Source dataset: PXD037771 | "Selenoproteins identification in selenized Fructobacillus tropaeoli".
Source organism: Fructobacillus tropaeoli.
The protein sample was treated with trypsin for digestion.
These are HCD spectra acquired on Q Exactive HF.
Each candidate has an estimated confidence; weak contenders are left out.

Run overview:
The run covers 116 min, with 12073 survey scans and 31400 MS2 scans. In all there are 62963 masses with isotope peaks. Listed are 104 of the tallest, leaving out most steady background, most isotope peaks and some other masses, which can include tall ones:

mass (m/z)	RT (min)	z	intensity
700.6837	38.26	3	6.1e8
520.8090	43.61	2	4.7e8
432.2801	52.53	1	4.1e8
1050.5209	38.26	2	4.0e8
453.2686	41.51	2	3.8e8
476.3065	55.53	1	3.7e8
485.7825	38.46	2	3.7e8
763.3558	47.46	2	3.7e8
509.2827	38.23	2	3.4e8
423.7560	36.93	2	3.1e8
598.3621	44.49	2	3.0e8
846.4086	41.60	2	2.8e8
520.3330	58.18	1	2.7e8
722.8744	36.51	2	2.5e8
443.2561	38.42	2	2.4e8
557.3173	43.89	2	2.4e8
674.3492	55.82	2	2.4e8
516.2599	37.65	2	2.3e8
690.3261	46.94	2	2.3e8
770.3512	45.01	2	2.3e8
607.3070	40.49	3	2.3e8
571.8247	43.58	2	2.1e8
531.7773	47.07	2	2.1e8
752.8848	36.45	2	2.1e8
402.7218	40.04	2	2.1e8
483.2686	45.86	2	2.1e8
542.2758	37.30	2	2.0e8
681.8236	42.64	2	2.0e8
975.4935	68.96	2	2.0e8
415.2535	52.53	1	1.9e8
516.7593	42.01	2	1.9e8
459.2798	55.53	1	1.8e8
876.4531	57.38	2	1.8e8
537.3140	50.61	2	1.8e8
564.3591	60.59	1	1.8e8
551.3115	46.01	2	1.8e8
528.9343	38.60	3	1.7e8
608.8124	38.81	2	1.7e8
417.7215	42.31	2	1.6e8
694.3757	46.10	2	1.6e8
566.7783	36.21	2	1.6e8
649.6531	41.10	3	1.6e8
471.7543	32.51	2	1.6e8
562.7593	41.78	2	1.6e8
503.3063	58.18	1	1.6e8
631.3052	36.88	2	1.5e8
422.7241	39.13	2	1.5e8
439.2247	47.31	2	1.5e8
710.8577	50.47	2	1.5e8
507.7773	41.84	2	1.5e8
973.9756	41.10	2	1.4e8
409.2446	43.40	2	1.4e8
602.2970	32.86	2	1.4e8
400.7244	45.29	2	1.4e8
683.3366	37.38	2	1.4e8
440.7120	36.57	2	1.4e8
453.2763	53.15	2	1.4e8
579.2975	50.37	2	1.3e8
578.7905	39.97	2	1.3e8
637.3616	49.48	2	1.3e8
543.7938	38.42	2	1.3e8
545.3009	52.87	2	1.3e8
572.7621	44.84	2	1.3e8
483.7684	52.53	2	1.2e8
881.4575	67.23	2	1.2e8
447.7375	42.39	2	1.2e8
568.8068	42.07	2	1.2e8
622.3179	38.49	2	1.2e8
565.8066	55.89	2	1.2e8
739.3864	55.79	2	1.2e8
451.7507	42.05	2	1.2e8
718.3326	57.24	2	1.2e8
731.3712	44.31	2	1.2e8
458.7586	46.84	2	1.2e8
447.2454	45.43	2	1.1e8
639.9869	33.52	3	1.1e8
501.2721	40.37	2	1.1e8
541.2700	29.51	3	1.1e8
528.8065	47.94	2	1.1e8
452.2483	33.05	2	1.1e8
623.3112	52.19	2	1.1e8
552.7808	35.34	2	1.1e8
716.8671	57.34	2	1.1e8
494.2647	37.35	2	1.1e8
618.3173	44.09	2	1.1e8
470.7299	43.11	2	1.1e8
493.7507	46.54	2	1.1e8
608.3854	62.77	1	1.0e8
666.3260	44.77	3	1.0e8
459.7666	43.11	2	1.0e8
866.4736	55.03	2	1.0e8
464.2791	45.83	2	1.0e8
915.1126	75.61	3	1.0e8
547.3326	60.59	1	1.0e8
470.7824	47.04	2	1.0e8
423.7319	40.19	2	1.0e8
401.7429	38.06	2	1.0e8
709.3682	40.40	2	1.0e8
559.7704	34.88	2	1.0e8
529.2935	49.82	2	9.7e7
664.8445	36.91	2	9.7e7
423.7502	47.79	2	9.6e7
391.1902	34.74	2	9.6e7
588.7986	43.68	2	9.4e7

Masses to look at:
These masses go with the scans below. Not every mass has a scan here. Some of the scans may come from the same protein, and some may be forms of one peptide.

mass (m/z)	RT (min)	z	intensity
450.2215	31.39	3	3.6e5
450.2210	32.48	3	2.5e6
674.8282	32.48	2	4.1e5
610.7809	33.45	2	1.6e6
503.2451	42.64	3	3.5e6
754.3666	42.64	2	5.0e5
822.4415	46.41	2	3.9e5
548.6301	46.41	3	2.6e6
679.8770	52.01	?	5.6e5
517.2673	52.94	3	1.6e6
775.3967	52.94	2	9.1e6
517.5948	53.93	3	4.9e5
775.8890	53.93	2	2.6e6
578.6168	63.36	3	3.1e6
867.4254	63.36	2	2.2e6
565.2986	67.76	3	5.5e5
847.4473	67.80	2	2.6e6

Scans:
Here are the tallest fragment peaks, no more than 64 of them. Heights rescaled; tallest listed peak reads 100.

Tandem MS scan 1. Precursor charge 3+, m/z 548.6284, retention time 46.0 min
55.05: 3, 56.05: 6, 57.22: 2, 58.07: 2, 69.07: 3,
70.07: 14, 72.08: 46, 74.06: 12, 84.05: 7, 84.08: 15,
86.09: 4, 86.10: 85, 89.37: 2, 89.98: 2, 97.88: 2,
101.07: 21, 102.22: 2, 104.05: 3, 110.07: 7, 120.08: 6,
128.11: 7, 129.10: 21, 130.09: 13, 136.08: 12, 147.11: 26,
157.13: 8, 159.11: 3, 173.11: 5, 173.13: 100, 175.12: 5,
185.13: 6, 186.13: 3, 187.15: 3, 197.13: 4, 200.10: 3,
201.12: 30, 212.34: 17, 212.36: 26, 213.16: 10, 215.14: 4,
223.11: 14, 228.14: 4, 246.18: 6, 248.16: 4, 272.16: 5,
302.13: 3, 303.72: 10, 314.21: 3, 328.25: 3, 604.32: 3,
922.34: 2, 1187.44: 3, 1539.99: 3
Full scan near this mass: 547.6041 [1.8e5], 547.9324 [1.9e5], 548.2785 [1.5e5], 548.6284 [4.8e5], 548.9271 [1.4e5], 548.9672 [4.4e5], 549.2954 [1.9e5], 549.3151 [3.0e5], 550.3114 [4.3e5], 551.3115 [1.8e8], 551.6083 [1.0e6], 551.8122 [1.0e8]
What each peak is: 147.11 y1+, 74.06 y1++, 246.18 y2+, 173.13 y3++, 201.12 b2+, 314.21 b3+, 129.10 y1-H2O+, 130.09 y1-NH3+, 157.13 int. IA-CO, 185.13 int. IA, 200.10 int. AQ, 213.16 int. VI, 228.14 int. GGI, 72.08 imm(V), 84.05 imm(Q-NH3), 84.08 imm(K-NH3), 86.10 imm(L/I), 101.07 imm(Q), 110.07 imm(H), 136.08 imm(Y)
Matches:
- TVIAQGGIHYSGDVVK (0.90)
Source protein: IMP dehydrogenase/GMP reductase (GuaB) (R53137_KAKDMLNK_00532, A0ABM9MRT8)

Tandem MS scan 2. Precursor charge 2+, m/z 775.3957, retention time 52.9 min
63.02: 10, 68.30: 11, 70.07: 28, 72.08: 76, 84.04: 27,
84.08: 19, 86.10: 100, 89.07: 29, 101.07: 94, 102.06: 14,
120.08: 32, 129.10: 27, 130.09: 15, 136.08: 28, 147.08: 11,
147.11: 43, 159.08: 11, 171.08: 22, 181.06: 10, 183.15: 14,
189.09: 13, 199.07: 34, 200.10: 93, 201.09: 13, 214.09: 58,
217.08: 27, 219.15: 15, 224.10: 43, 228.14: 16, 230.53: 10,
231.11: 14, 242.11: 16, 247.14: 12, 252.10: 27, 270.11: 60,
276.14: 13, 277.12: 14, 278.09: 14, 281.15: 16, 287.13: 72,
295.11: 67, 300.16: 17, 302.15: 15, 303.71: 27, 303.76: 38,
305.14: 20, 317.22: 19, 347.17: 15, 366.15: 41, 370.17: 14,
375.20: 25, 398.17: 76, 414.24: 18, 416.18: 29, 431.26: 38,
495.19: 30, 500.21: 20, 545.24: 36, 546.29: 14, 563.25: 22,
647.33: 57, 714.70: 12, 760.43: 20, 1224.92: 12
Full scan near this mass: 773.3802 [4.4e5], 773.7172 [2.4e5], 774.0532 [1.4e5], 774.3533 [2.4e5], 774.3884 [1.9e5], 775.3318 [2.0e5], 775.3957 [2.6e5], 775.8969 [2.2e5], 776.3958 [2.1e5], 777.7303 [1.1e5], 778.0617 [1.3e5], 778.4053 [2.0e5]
What each peak is: 147.11 y1+, 317.22 y3+, 431.26 y4+, 546.29 y5+, 647.33 y6+, 760.43 y7+, 217.08 b2+, 416.18 b4+, 563.25 b5+, 129.10 y1-H2O+, 130.09 y1-NH3+, 414.24 y4-NH3+, 199.07 b2-H2O+, 270.11 b3-H2O+, 398.17 b4-H2O+, 545.24 b5-H2O+, 102.06 a1+, 189.09 a2+, 287.13 int. SAQ, 347.17 int. AQF, 375.20 int. QFV, 72.08 imm(V), 84.04 imm(E-H2O), 84.08 imm(K-NH3), 86.10 imm(L/I), 101.07 imm(Q), 120.08 imm(F)
Matches:
- ESAQFVQITDNGLK (0.99)
Source protein: IMP dehydrogenase/GMP reductase (GuaB) (R53137_KAKDMLNK_00532, A0ABM9MRT8)

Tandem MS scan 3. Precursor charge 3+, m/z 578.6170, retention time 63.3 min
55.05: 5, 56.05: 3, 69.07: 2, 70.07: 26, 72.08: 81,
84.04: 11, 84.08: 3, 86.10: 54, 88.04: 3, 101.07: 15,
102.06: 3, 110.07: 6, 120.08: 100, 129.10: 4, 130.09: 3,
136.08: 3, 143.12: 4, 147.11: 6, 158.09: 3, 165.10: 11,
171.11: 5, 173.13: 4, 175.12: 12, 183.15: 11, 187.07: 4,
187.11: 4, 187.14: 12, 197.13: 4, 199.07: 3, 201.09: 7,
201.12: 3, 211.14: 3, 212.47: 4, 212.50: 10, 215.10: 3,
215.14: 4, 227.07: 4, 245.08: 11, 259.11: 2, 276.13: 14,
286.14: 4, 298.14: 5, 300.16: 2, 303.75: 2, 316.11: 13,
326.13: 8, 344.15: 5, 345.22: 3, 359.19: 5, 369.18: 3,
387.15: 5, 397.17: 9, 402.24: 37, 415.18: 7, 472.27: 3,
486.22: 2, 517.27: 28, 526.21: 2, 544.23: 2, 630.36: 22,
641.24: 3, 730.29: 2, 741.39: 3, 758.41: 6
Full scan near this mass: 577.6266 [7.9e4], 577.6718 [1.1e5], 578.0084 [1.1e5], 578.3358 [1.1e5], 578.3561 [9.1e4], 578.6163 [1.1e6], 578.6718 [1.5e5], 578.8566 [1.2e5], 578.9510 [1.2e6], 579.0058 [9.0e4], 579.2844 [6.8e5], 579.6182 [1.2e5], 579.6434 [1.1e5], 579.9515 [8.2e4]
What each peak is: 175.12 y1+, 345.22 y3+, 402.24 y4+, 517.27 y5+, 630.36 y6+, 758.41 y7+, 245.08 b2+, 344.15 b3+, 415.18 b4+, 544.23 b5+, 730.29 b7+, 158.09 y1-NH3+, 741.39 y7-NH3+, 227.07 b2-H2O+, 326.13 b3-H2O+, 397.17 b4-H2O+, 526.21 b5-H2O+, 641.24 b6-H2O+, 102.06 a1+, 143.12 int. VA-CO, 171.11 int. VA, 187.07 int. DA, 187.11 int. DV-CO, 201.09 int. AE, 215.10 int. DV, 276.13 int. FQ, 286.14 int. DVA, 300.16 int. VAE, 316.11 int. AED, 72.08 imm(V), 84.04 imm(E-H2O), 86.10 imm(L/I), 88.04 imm(D), 101.07 imm(Q), 120.08 imm(F)
Matches:
- EDVAEDAVFQIDGGLR (0.99)
Source protein: IMP dehydrogenase/GMP reductase (GuaB) (R53137_KAKDMLNK_00532, A0ABM9MRT8)

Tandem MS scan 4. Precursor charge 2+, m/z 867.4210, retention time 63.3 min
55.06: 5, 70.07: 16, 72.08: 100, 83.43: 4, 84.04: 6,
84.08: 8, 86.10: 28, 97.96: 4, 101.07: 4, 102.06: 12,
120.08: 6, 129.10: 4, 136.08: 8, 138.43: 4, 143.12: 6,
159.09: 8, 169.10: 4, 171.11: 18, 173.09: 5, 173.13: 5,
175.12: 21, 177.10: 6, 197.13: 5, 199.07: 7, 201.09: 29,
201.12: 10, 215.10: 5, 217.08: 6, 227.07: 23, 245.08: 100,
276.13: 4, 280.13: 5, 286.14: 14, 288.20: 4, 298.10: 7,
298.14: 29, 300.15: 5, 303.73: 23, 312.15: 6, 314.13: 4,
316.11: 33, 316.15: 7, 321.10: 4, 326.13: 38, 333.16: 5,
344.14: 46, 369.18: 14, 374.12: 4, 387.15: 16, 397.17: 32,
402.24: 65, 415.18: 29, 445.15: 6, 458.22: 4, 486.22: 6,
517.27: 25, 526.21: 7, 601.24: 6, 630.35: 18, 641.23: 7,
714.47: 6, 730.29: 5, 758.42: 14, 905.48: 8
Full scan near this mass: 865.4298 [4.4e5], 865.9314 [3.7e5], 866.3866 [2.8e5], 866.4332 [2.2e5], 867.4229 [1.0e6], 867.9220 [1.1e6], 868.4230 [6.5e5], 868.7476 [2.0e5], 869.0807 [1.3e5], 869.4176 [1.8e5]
Same neutral mass as scan 3, in a different charge state and at about the same time. Shared peaks include scan 3's b3+, b4+, b7+, y1+, y4+, y5+, y6+ and y7+.
What each peak is: 175.12 y1+, 288.20 y2+, 402.24 y4+, 517.27 y5+, 630.35 y6+, 758.42 y7+, 905.48 y8+, 245.08 b2+, 344.14 b3+, 415.18 b4+, 730.29 b7+, 227.07 b2-H2O+, 326.13 b3-H2O+, 397.17 b4-H2O+, 526.21 b5-H2O+, 102.06 a1+, 217.08 a2+, 316.15 a3+, 143.12 int. VA-CO, 171.11 int. VA, 173.09 int. AE-CO, 201.09 int. AE, 215.10 int. DV, 276.13 int. FQ, 286.14 int. DVA, 298.10 int. AED-H2O, 316.11 int. AED, 387.15 int. AEDA, 72.08 imm(V), 84.04 imm(E-H2O), 86.10 imm(L/I), 101.07 imm(Q), 120.08 imm(F)
Matches:
- EDVAEDAVFQIDGGLR (0.99)
Source protein: IMP dehydrogenase/GMP reductase (GuaB) (R53137_KAKDMLNK_00532, A0ABM9MRT8)

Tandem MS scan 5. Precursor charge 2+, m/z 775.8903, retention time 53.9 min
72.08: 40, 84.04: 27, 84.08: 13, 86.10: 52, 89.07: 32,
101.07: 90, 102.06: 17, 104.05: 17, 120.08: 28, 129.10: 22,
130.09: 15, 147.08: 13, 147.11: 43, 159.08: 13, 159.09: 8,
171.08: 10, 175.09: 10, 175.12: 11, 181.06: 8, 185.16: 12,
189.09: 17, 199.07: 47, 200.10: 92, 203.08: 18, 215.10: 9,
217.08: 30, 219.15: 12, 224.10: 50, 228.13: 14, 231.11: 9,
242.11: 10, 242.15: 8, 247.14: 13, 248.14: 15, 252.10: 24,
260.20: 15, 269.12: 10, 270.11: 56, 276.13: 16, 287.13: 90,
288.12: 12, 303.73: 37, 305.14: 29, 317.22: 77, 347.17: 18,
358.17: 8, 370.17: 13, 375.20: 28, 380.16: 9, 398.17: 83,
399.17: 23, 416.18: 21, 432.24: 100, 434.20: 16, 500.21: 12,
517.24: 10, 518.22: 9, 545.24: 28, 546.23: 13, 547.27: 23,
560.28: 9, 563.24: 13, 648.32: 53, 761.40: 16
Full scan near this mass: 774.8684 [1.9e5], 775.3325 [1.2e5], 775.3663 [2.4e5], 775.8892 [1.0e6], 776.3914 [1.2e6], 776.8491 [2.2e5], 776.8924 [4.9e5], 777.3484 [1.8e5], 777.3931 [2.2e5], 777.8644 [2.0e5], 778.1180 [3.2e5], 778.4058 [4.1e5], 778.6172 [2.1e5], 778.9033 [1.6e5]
Against scan 2, this peptide measures about 0.99 Da heavier. Shared peaks include scan 2's b2+, b4+, b5+, y1+ and y3+. Shifted by that mass: scan 2's y4+ to 432.24, y5+ to 547.27, y6+ to 648.32, y7+ to 761.40.
What each peak is: 147.11 y1+, 260.20 y2+, 317.22 y3+, 432.24 y4+, 547.27 y5+, 648.32 y6+, 761.40 y7+, 217.08 b2+, 288.12 b3+, 416.18 b4+, 563.24 b5+, 129.10 y1-H2O+, 130.09 y1-NH3+, 199.07 b2-H2O+, 270.11 b3-H2O+, 398.17 b4-H2O+, 545.24 b5-H2O+, 102.06 a1+, 189.09 a2+, 159.08 int. SA, 200.10 int. AQ, 219.15 int. FV-CO, 228.13 int. VQ, 242.15 int. QI, 247.14 int. FV, 248.14 int. QF-CO, 269.12 int. SAQ-H2O, 276.13 int. QF, 287.13 int. SAQ, 347.17 int. AQF, 375.20 int. QFV, 434.20 int. SAQF, 72.08 imm(V), 84.04 imm(E-H2O), 84.08 imm(K-NH3), 86.10 imm(L/I), 101.07 imm(Q), 120.08 imm(F)
Matches:
- ESAQFVQITDN[Deamidated]GLK (0.99)
Source protein: IMP dehydrogenase/GMP reductase (GuaB) (R53137_KAKDMLNK_00532, A0ABM9MRT8)

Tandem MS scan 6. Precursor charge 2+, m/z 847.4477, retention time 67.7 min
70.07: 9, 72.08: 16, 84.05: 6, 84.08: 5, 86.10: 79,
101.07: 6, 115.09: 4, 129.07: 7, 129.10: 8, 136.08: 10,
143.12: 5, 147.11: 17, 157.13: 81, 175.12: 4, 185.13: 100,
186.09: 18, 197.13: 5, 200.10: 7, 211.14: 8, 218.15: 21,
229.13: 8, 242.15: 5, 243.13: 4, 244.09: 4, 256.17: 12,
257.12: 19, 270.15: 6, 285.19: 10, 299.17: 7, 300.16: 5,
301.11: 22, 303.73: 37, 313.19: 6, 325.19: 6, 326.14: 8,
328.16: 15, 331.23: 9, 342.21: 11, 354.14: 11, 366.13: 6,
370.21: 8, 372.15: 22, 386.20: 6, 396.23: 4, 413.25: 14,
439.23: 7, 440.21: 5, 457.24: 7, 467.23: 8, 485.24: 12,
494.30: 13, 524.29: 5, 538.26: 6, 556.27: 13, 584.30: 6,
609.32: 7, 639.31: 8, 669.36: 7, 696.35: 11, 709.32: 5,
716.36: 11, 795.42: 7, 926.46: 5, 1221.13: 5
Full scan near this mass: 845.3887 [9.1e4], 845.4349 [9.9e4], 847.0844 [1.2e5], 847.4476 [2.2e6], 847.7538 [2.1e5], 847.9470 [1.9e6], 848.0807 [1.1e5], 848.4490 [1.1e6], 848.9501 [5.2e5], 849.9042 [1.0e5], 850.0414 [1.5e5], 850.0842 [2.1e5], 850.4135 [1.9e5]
What each peak is: 147.11 y1+, 218.15 y2+, 331.23 y3+, 494.30 y4+, 609.32 y5+, 696.35 y6+, 795.42 y7+, 926.46 y8+, 185.13 b2+, 256.17 b3+, 313.19 b4+, 370.21 b5+, 556.27 b7+, 669.36 b8+, 129.10 y1-H2O+, 538.26 b7-H2O+, 157.13 a2+, 285.19 a4+, 342.21 a5+, 101.07 int. AG-CO, 129.07 int. AG, 186.09 int. AGG, 242.15 int. LAG, 244.09 int. GAD, 257.12 int. AGGA, 299.17 int. LAGG, 301.11 int. GGAD, 366.13 int. SDY, 72.08 imm(V), 84.08 imm(K-NH3), 86.10 imm(L/I), 136.08 imm(Y)
Matches:
- ALAGGADLVMVSDYLAK (0.98)
Source protein: IMP dehydrogenase/GMP reductase (GuaB) (R53137_KAKDMLNK_00532, A0ABM9MRT8)

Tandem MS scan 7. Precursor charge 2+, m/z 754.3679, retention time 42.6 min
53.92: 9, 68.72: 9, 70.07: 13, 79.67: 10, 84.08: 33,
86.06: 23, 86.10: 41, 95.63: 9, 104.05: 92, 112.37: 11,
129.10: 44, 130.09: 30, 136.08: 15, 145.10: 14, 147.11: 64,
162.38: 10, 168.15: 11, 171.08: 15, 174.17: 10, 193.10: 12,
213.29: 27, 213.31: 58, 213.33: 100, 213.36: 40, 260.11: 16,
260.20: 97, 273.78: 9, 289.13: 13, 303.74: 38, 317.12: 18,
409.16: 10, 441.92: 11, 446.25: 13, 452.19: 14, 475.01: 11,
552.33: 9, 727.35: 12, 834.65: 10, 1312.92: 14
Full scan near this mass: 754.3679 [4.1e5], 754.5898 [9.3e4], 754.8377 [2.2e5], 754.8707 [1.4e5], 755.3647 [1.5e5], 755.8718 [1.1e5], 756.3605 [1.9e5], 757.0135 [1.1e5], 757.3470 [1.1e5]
What each peak is: 147.11 y1+, 260.20 y2+, 446.25 y4+, 260.11 b3+, 317.12 b4+, 129.10 y1-H2O+, 130.09 y1-NH3+, 289.13 a4+, 84.08 imm(K-NH3), 86.10 imm(L/I), 104.05 imm(M), 136.08 imm(Y)
Matches:
- AGMGYTGSHTVADLK (0.90)
Source protein: IMP dehydrogenase/GMP reductase (GuaB) (R53137_KAKDMLNK_00532, A0ABM9MRT8)

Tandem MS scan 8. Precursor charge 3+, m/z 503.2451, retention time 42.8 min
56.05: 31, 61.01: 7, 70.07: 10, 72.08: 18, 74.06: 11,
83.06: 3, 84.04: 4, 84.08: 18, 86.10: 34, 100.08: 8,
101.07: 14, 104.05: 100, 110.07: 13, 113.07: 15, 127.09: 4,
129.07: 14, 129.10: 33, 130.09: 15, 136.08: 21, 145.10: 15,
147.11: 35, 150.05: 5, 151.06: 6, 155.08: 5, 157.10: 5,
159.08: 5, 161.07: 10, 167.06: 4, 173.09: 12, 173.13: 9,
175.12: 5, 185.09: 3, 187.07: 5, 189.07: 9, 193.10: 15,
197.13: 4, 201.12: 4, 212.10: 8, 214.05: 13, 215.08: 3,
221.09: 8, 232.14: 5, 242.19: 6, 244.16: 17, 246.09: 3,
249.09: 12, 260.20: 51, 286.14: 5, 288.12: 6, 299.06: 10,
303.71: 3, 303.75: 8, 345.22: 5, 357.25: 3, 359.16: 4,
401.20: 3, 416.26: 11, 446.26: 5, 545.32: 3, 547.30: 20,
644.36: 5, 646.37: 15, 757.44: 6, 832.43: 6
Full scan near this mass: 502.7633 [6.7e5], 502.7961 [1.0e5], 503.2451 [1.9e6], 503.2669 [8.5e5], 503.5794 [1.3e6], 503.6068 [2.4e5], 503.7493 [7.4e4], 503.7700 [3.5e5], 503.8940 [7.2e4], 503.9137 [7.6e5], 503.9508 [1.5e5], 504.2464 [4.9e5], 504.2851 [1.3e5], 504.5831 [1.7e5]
Same neutral mass as scan 7, at another charge and at about the same time. Shared peaks include scan 7's y1+, y2+ and y4+.
What each peak is: 147.11 y1+, 74.06 y1++, 260.20 y2+, 446.26 y4+, 545.32 y5+, 646.37 y6+, 129.07 b2+, 129.10 y1-H2O+, 130.09 y1-NH3+, 242.19 y2-H2O+, 101.07 a2+, 159.08 int. TG, 161.07 int. GM-CO, 173.13 int. TV-CO, 187.07 int. AD, 189.07 int. GM, 193.10 int. GY-CO, 201.12 int. TV, 221.09 int. GY, 246.09 int. GMG, 286.14 int. VAD, 72.08 imm(V), 84.08 imm(K-NH3), 86.10 imm(L/I), 104.05 imm(M), 110.07 imm(H), 136.08 imm(Y)
Matches:
- AGMGYTGSHTVADLK (0.90)
Source protein: IMP dehydrogenase/GMP reductase (GuaB) (R53137_KAKDMLNK_00532, A0ABM9MRT8)

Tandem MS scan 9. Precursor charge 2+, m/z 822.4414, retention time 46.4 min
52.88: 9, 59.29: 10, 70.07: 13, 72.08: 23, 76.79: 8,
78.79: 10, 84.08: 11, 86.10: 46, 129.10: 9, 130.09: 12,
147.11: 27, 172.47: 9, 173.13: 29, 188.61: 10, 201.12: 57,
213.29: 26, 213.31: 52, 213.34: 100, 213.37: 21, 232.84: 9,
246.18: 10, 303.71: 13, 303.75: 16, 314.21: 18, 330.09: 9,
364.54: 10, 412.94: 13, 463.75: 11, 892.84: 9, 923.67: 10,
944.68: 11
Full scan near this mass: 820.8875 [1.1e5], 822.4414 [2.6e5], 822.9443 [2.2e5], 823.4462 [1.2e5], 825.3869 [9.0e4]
The same neutral mass as scan 1, in a different charge state and at about the same time. Recurring here: that scan's b2+, b3+, y1+ and y2+.
What each peak is: 147.11 y1+, 246.18 y2+, 201.12 b2+, 314.21 b3+, 129.10 y1-H2O+, 130.09 y1-NH3+, 173.13 a2+, 72.08 imm(V), 84.08 imm(K-NH3), 86.10 imm(L/I)
Matches:
- TVIAQGGIHYSGDVVK (0.90)
Source protein: IMP dehydrogenase/GMP reductase (GuaB) (R53137_KAKDMLNK_00532, A0ABM9MRT8)

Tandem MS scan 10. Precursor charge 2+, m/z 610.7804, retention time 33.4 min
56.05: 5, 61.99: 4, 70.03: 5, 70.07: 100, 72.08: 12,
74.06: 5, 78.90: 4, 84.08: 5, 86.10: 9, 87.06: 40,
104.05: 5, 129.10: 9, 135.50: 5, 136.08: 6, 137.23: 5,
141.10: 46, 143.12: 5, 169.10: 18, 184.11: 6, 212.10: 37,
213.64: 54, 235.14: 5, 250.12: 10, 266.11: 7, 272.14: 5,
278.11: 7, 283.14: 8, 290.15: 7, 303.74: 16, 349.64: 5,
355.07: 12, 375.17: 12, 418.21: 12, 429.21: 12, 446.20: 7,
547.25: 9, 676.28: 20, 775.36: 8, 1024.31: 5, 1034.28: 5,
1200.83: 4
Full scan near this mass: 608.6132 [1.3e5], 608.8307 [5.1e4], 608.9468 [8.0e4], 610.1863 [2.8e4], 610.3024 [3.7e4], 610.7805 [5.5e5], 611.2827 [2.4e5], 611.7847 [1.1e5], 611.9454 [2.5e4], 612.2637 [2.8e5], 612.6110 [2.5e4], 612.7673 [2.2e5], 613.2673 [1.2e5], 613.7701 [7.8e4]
What each peak is: 290.15 y2+, 547.25 y4+, 676.28 y5+, 775.36 y6+, 169.10 b2+, 283.14 b3+, 446.20 b4+, 272.14 y2-H2O+, 266.11 b3-NH3+, 141.10 a2+, 418.21 a4+, 184.11 int. PN-CO, 212.10 int. PN, 250.12 int. NY-CO, 278.11 int. NY, 375.17 int. PNY, 70.07 imm(P), 72.08 imm(V), 87.06 imm(N), 136.08 imm(Y)
Matches:
- APNYVEQERD (0.99)
Source protein: IMP dehydrogenase/GMP reductase (GuaB) (R53137_KAKDMLNK_00532, A0ABM9MRT8)

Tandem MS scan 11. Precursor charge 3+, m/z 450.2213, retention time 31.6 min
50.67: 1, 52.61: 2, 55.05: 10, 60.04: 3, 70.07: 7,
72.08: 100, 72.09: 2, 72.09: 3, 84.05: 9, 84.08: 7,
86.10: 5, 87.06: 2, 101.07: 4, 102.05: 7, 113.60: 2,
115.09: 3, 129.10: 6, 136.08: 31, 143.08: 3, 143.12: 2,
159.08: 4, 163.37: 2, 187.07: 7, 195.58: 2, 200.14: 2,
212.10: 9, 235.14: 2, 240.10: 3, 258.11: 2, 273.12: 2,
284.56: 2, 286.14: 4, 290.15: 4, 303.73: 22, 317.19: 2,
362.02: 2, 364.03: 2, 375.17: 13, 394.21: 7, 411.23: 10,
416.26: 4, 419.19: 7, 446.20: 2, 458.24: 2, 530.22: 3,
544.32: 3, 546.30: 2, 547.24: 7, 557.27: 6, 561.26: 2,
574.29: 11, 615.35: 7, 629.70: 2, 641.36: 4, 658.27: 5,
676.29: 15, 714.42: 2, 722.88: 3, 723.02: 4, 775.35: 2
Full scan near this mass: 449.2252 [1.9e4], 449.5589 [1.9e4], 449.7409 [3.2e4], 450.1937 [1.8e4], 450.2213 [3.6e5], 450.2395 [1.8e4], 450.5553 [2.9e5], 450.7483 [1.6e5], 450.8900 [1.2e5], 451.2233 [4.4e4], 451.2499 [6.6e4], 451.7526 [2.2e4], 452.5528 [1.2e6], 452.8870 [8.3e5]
Against scan 10, this peptide measures about 128.10 Da heavier. Shared peaks include scan 10's y2+, y4+, y5+ and y6+. Shifted by that mass: that scan's b3+ to 411.23 (b4+ here), b4+ to 574.29 (b5+ here).
What each peak is: 290.15 y2+, 419.19 y3+, 547.24 y4+, 676.29 y5+, 775.35 y6+, 200.14 b2+, 411.23 b4+, 574.29 b5+, 273.12 y2-NH3+, 530.22 y4-NH3+, 658.27 y5-H2O+, 394.21 b4-NH3+, 557.27 b5-NH3+, 546.30 a5+, 212.10 int. PN, 240.10 int. EQ-H2O, 258.11 int. EQ, 375.17 int. PNY, 446.20 int. APNY, 70.07 imm(P), 72.08 imm(V), 84.05 imm(E-H2O), 84.08 imm(K-NH3), 87.06 imm(N), 101.07 imm(Q), 102.05 imm(E), 136.08 imm(Y)
Matches:
- KAPNYVEQERD (0.99)
Source protein: IMP dehydrogenase/GMP reductase (GuaB) (R53137_KAKDMLNK_00532, A0ABM9MRT8)

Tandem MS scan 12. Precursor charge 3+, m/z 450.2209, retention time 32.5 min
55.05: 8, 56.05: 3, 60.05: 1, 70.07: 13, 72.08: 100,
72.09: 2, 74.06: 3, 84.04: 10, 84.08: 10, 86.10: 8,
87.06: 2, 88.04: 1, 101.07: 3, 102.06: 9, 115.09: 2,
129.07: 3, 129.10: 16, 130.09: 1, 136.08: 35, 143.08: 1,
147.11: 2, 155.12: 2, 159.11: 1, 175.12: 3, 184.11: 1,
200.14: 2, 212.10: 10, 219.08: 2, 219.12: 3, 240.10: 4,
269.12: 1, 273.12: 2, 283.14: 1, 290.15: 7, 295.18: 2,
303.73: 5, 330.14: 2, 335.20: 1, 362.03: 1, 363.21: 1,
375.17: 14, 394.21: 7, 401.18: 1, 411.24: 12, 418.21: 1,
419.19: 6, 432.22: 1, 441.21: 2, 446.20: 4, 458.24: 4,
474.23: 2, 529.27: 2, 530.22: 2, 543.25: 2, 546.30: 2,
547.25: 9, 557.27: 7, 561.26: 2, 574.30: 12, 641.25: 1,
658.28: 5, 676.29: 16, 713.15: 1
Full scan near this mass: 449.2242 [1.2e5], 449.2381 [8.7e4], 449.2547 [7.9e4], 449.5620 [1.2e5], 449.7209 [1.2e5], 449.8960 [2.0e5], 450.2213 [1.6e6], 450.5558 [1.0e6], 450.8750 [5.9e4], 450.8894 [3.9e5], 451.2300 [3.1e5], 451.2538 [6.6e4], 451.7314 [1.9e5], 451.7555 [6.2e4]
The same precursor as scan 11. Shared peaks include that scan's b2+, b4+, b5+, y2+, y3+, y4+ and y5+.
What each peak is: 290.15 y2+, 419.19 y3+, 547.25 y4+, 676.29 y5+, 200.14 b2+, 411.24 b4+, 574.30 b5+, 273.12 y2-NH3+, 401.18 y3-H2O+, 530.22 y4-NH3+, 658.28 y5-H2O+, 394.21 b4-NH3+, 557.27 b5-NH3+, 546.30 a5+, 184.11 int. PN-CO, 212.10 int. PN, 283.14 int. APN, 375.17 int. PNY, 446.20 int. APNY, 474.23 int. PNYV, 543.25 int. EQER, 70.07 imm(P), 72.08 imm(V), 84.04 imm(E-H2O), 84.08 imm(K-NH3), 87.06 imm(N), 88.04 imm(D), 101.07 imm(Q), 102.06 imm(E), 136.08 imm(Y)
Matches:
- KAPNYVEQERD (0.99)
Source protein: IMP dehydrogenase/GMP reductase (GuaB) (R53137_KAKDMLNK_00532, A0ABM9MRT8)

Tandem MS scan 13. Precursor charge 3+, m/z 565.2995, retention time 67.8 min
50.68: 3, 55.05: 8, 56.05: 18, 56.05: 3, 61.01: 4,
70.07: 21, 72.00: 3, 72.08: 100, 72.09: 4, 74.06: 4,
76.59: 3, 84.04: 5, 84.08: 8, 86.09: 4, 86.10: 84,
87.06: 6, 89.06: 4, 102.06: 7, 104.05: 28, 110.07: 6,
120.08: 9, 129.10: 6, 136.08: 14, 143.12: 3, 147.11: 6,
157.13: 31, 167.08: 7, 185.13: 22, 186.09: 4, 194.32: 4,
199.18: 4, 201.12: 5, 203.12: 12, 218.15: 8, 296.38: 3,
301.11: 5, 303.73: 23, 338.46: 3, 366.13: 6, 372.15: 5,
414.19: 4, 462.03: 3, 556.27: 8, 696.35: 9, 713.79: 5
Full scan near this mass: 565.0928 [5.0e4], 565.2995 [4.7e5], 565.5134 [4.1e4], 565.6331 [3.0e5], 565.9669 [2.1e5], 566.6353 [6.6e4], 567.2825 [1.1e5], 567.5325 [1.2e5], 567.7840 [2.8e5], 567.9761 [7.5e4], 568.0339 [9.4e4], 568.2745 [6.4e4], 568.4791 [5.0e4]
The same neutral mass as scan 6, at another charge and at about the same time. Shared peaks include that scan's b2+, b7+, y1+, y2+ and y6+.
What each peak is: 147.11 y1+, 74.06 y1++, 218.15 y2+, 696.35 y6+, 185.13 b2+, 556.27 b7+, 129.10 y1-H2O+, 201.12 y2-NH3+, 157.13 a2+, 186.09 int. AGG, 301.11 int. GGAD, 366.13 int. SDY, 72.08 imm(V), 84.08 imm(K-NH3), 86.10 imm(L/I), 104.05 imm(M), 136.08 imm(Y)
Matches:
- ALAGGADLVMVSDYLAK (0.90)
Source protein: IMP dehydrogenase/GMP reductase (GuaB) (R53137_KAKDMLNK_00532, A0ABM9MRT8)

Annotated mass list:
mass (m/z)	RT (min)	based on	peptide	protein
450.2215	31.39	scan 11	KAPNYVEQERD	IMP dehydrogenase/GMP reductase (GuaB) (A0ABM9MRT8)
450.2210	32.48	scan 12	KAPNYVEQERD	IMP dehydrogenase/GMP reductase (GuaB) (A0ABM9MRT8)
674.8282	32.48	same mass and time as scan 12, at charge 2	KAPNYVEQERD	IMP dehydrogenase/GMP reductase (GuaB) (A0ABM9MRT8)
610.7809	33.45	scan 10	APNYVEQERD	IMP dehydrogenase/GMP reductase (GuaB) (A0ABM9MRT8)
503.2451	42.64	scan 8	AGMGYTGSHTVADLK	IMP dehydrogenase/GMP reductase (GuaB) (A0ABM9MRT8)
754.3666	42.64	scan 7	AGMGYTGSHTVADLK	IMP dehydrogenase/GMP reductase (GuaB) (A0ABM9MRT8)
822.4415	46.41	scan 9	TVIAQGGIHYSGDVVK	IMP dehydrogenase/GMP reductase (GuaB) (A0ABM9MRT8)
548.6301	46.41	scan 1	TVIAQGGIHYSGDVVK	IMP dehydrogenase/GMP reductase (GuaB) (A0ABM9MRT8)
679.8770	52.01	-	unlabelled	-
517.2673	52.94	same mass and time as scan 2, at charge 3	ESAQFVQITDNGLK	IMP dehydrogenase/GMP reductase (GuaB) (A0ABM9MRT8)
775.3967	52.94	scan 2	ESAQFVQITDNGLK	IMP dehydrogenase/GMP reductase (GuaB) (A0ABM9MRT8)
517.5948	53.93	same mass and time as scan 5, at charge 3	ESAQFVQITDN[Deamidated]GLK	IMP dehydrogenase/GMP reductase (GuaB) (A0ABM9MRT8)
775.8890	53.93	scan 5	ESAQFVQITDN[Deamidated]GLK	IMP dehydrogenase/GMP reductase (GuaB) (A0ABM9MRT8)
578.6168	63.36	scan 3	EDVAEDAVFQIDGGLR	IMP dehydrogenase/GMP reductase (GuaB) (A0ABM9MRT8)
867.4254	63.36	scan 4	EDVAEDAVFQIDGGLR	IMP dehydrogenase/GMP reductase (GuaB) (A0ABM9MRT8)
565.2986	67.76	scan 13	ALAGGADLVMVSDYLAK	IMP dehydrogenase/GMP reductase (GuaB) (A0ABM9MRT8)
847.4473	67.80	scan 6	ALAGGADLVMVSDYLAK	IMP dehydrogenase/GMP reductase (GuaB) (A0ABM9MRT8)

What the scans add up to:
- Scans 1, 2, 3, 4, 5, 6, 7, 8, 9, 10, 11, 12 and 13: 7 peptides of IMP dehydrogenase/GMP reductase (GuaB) (R53137_KAKDMLNK_00532, A0ABM9MRT8). These scans cover residues 220-297 and 309-319 of its 319 residues.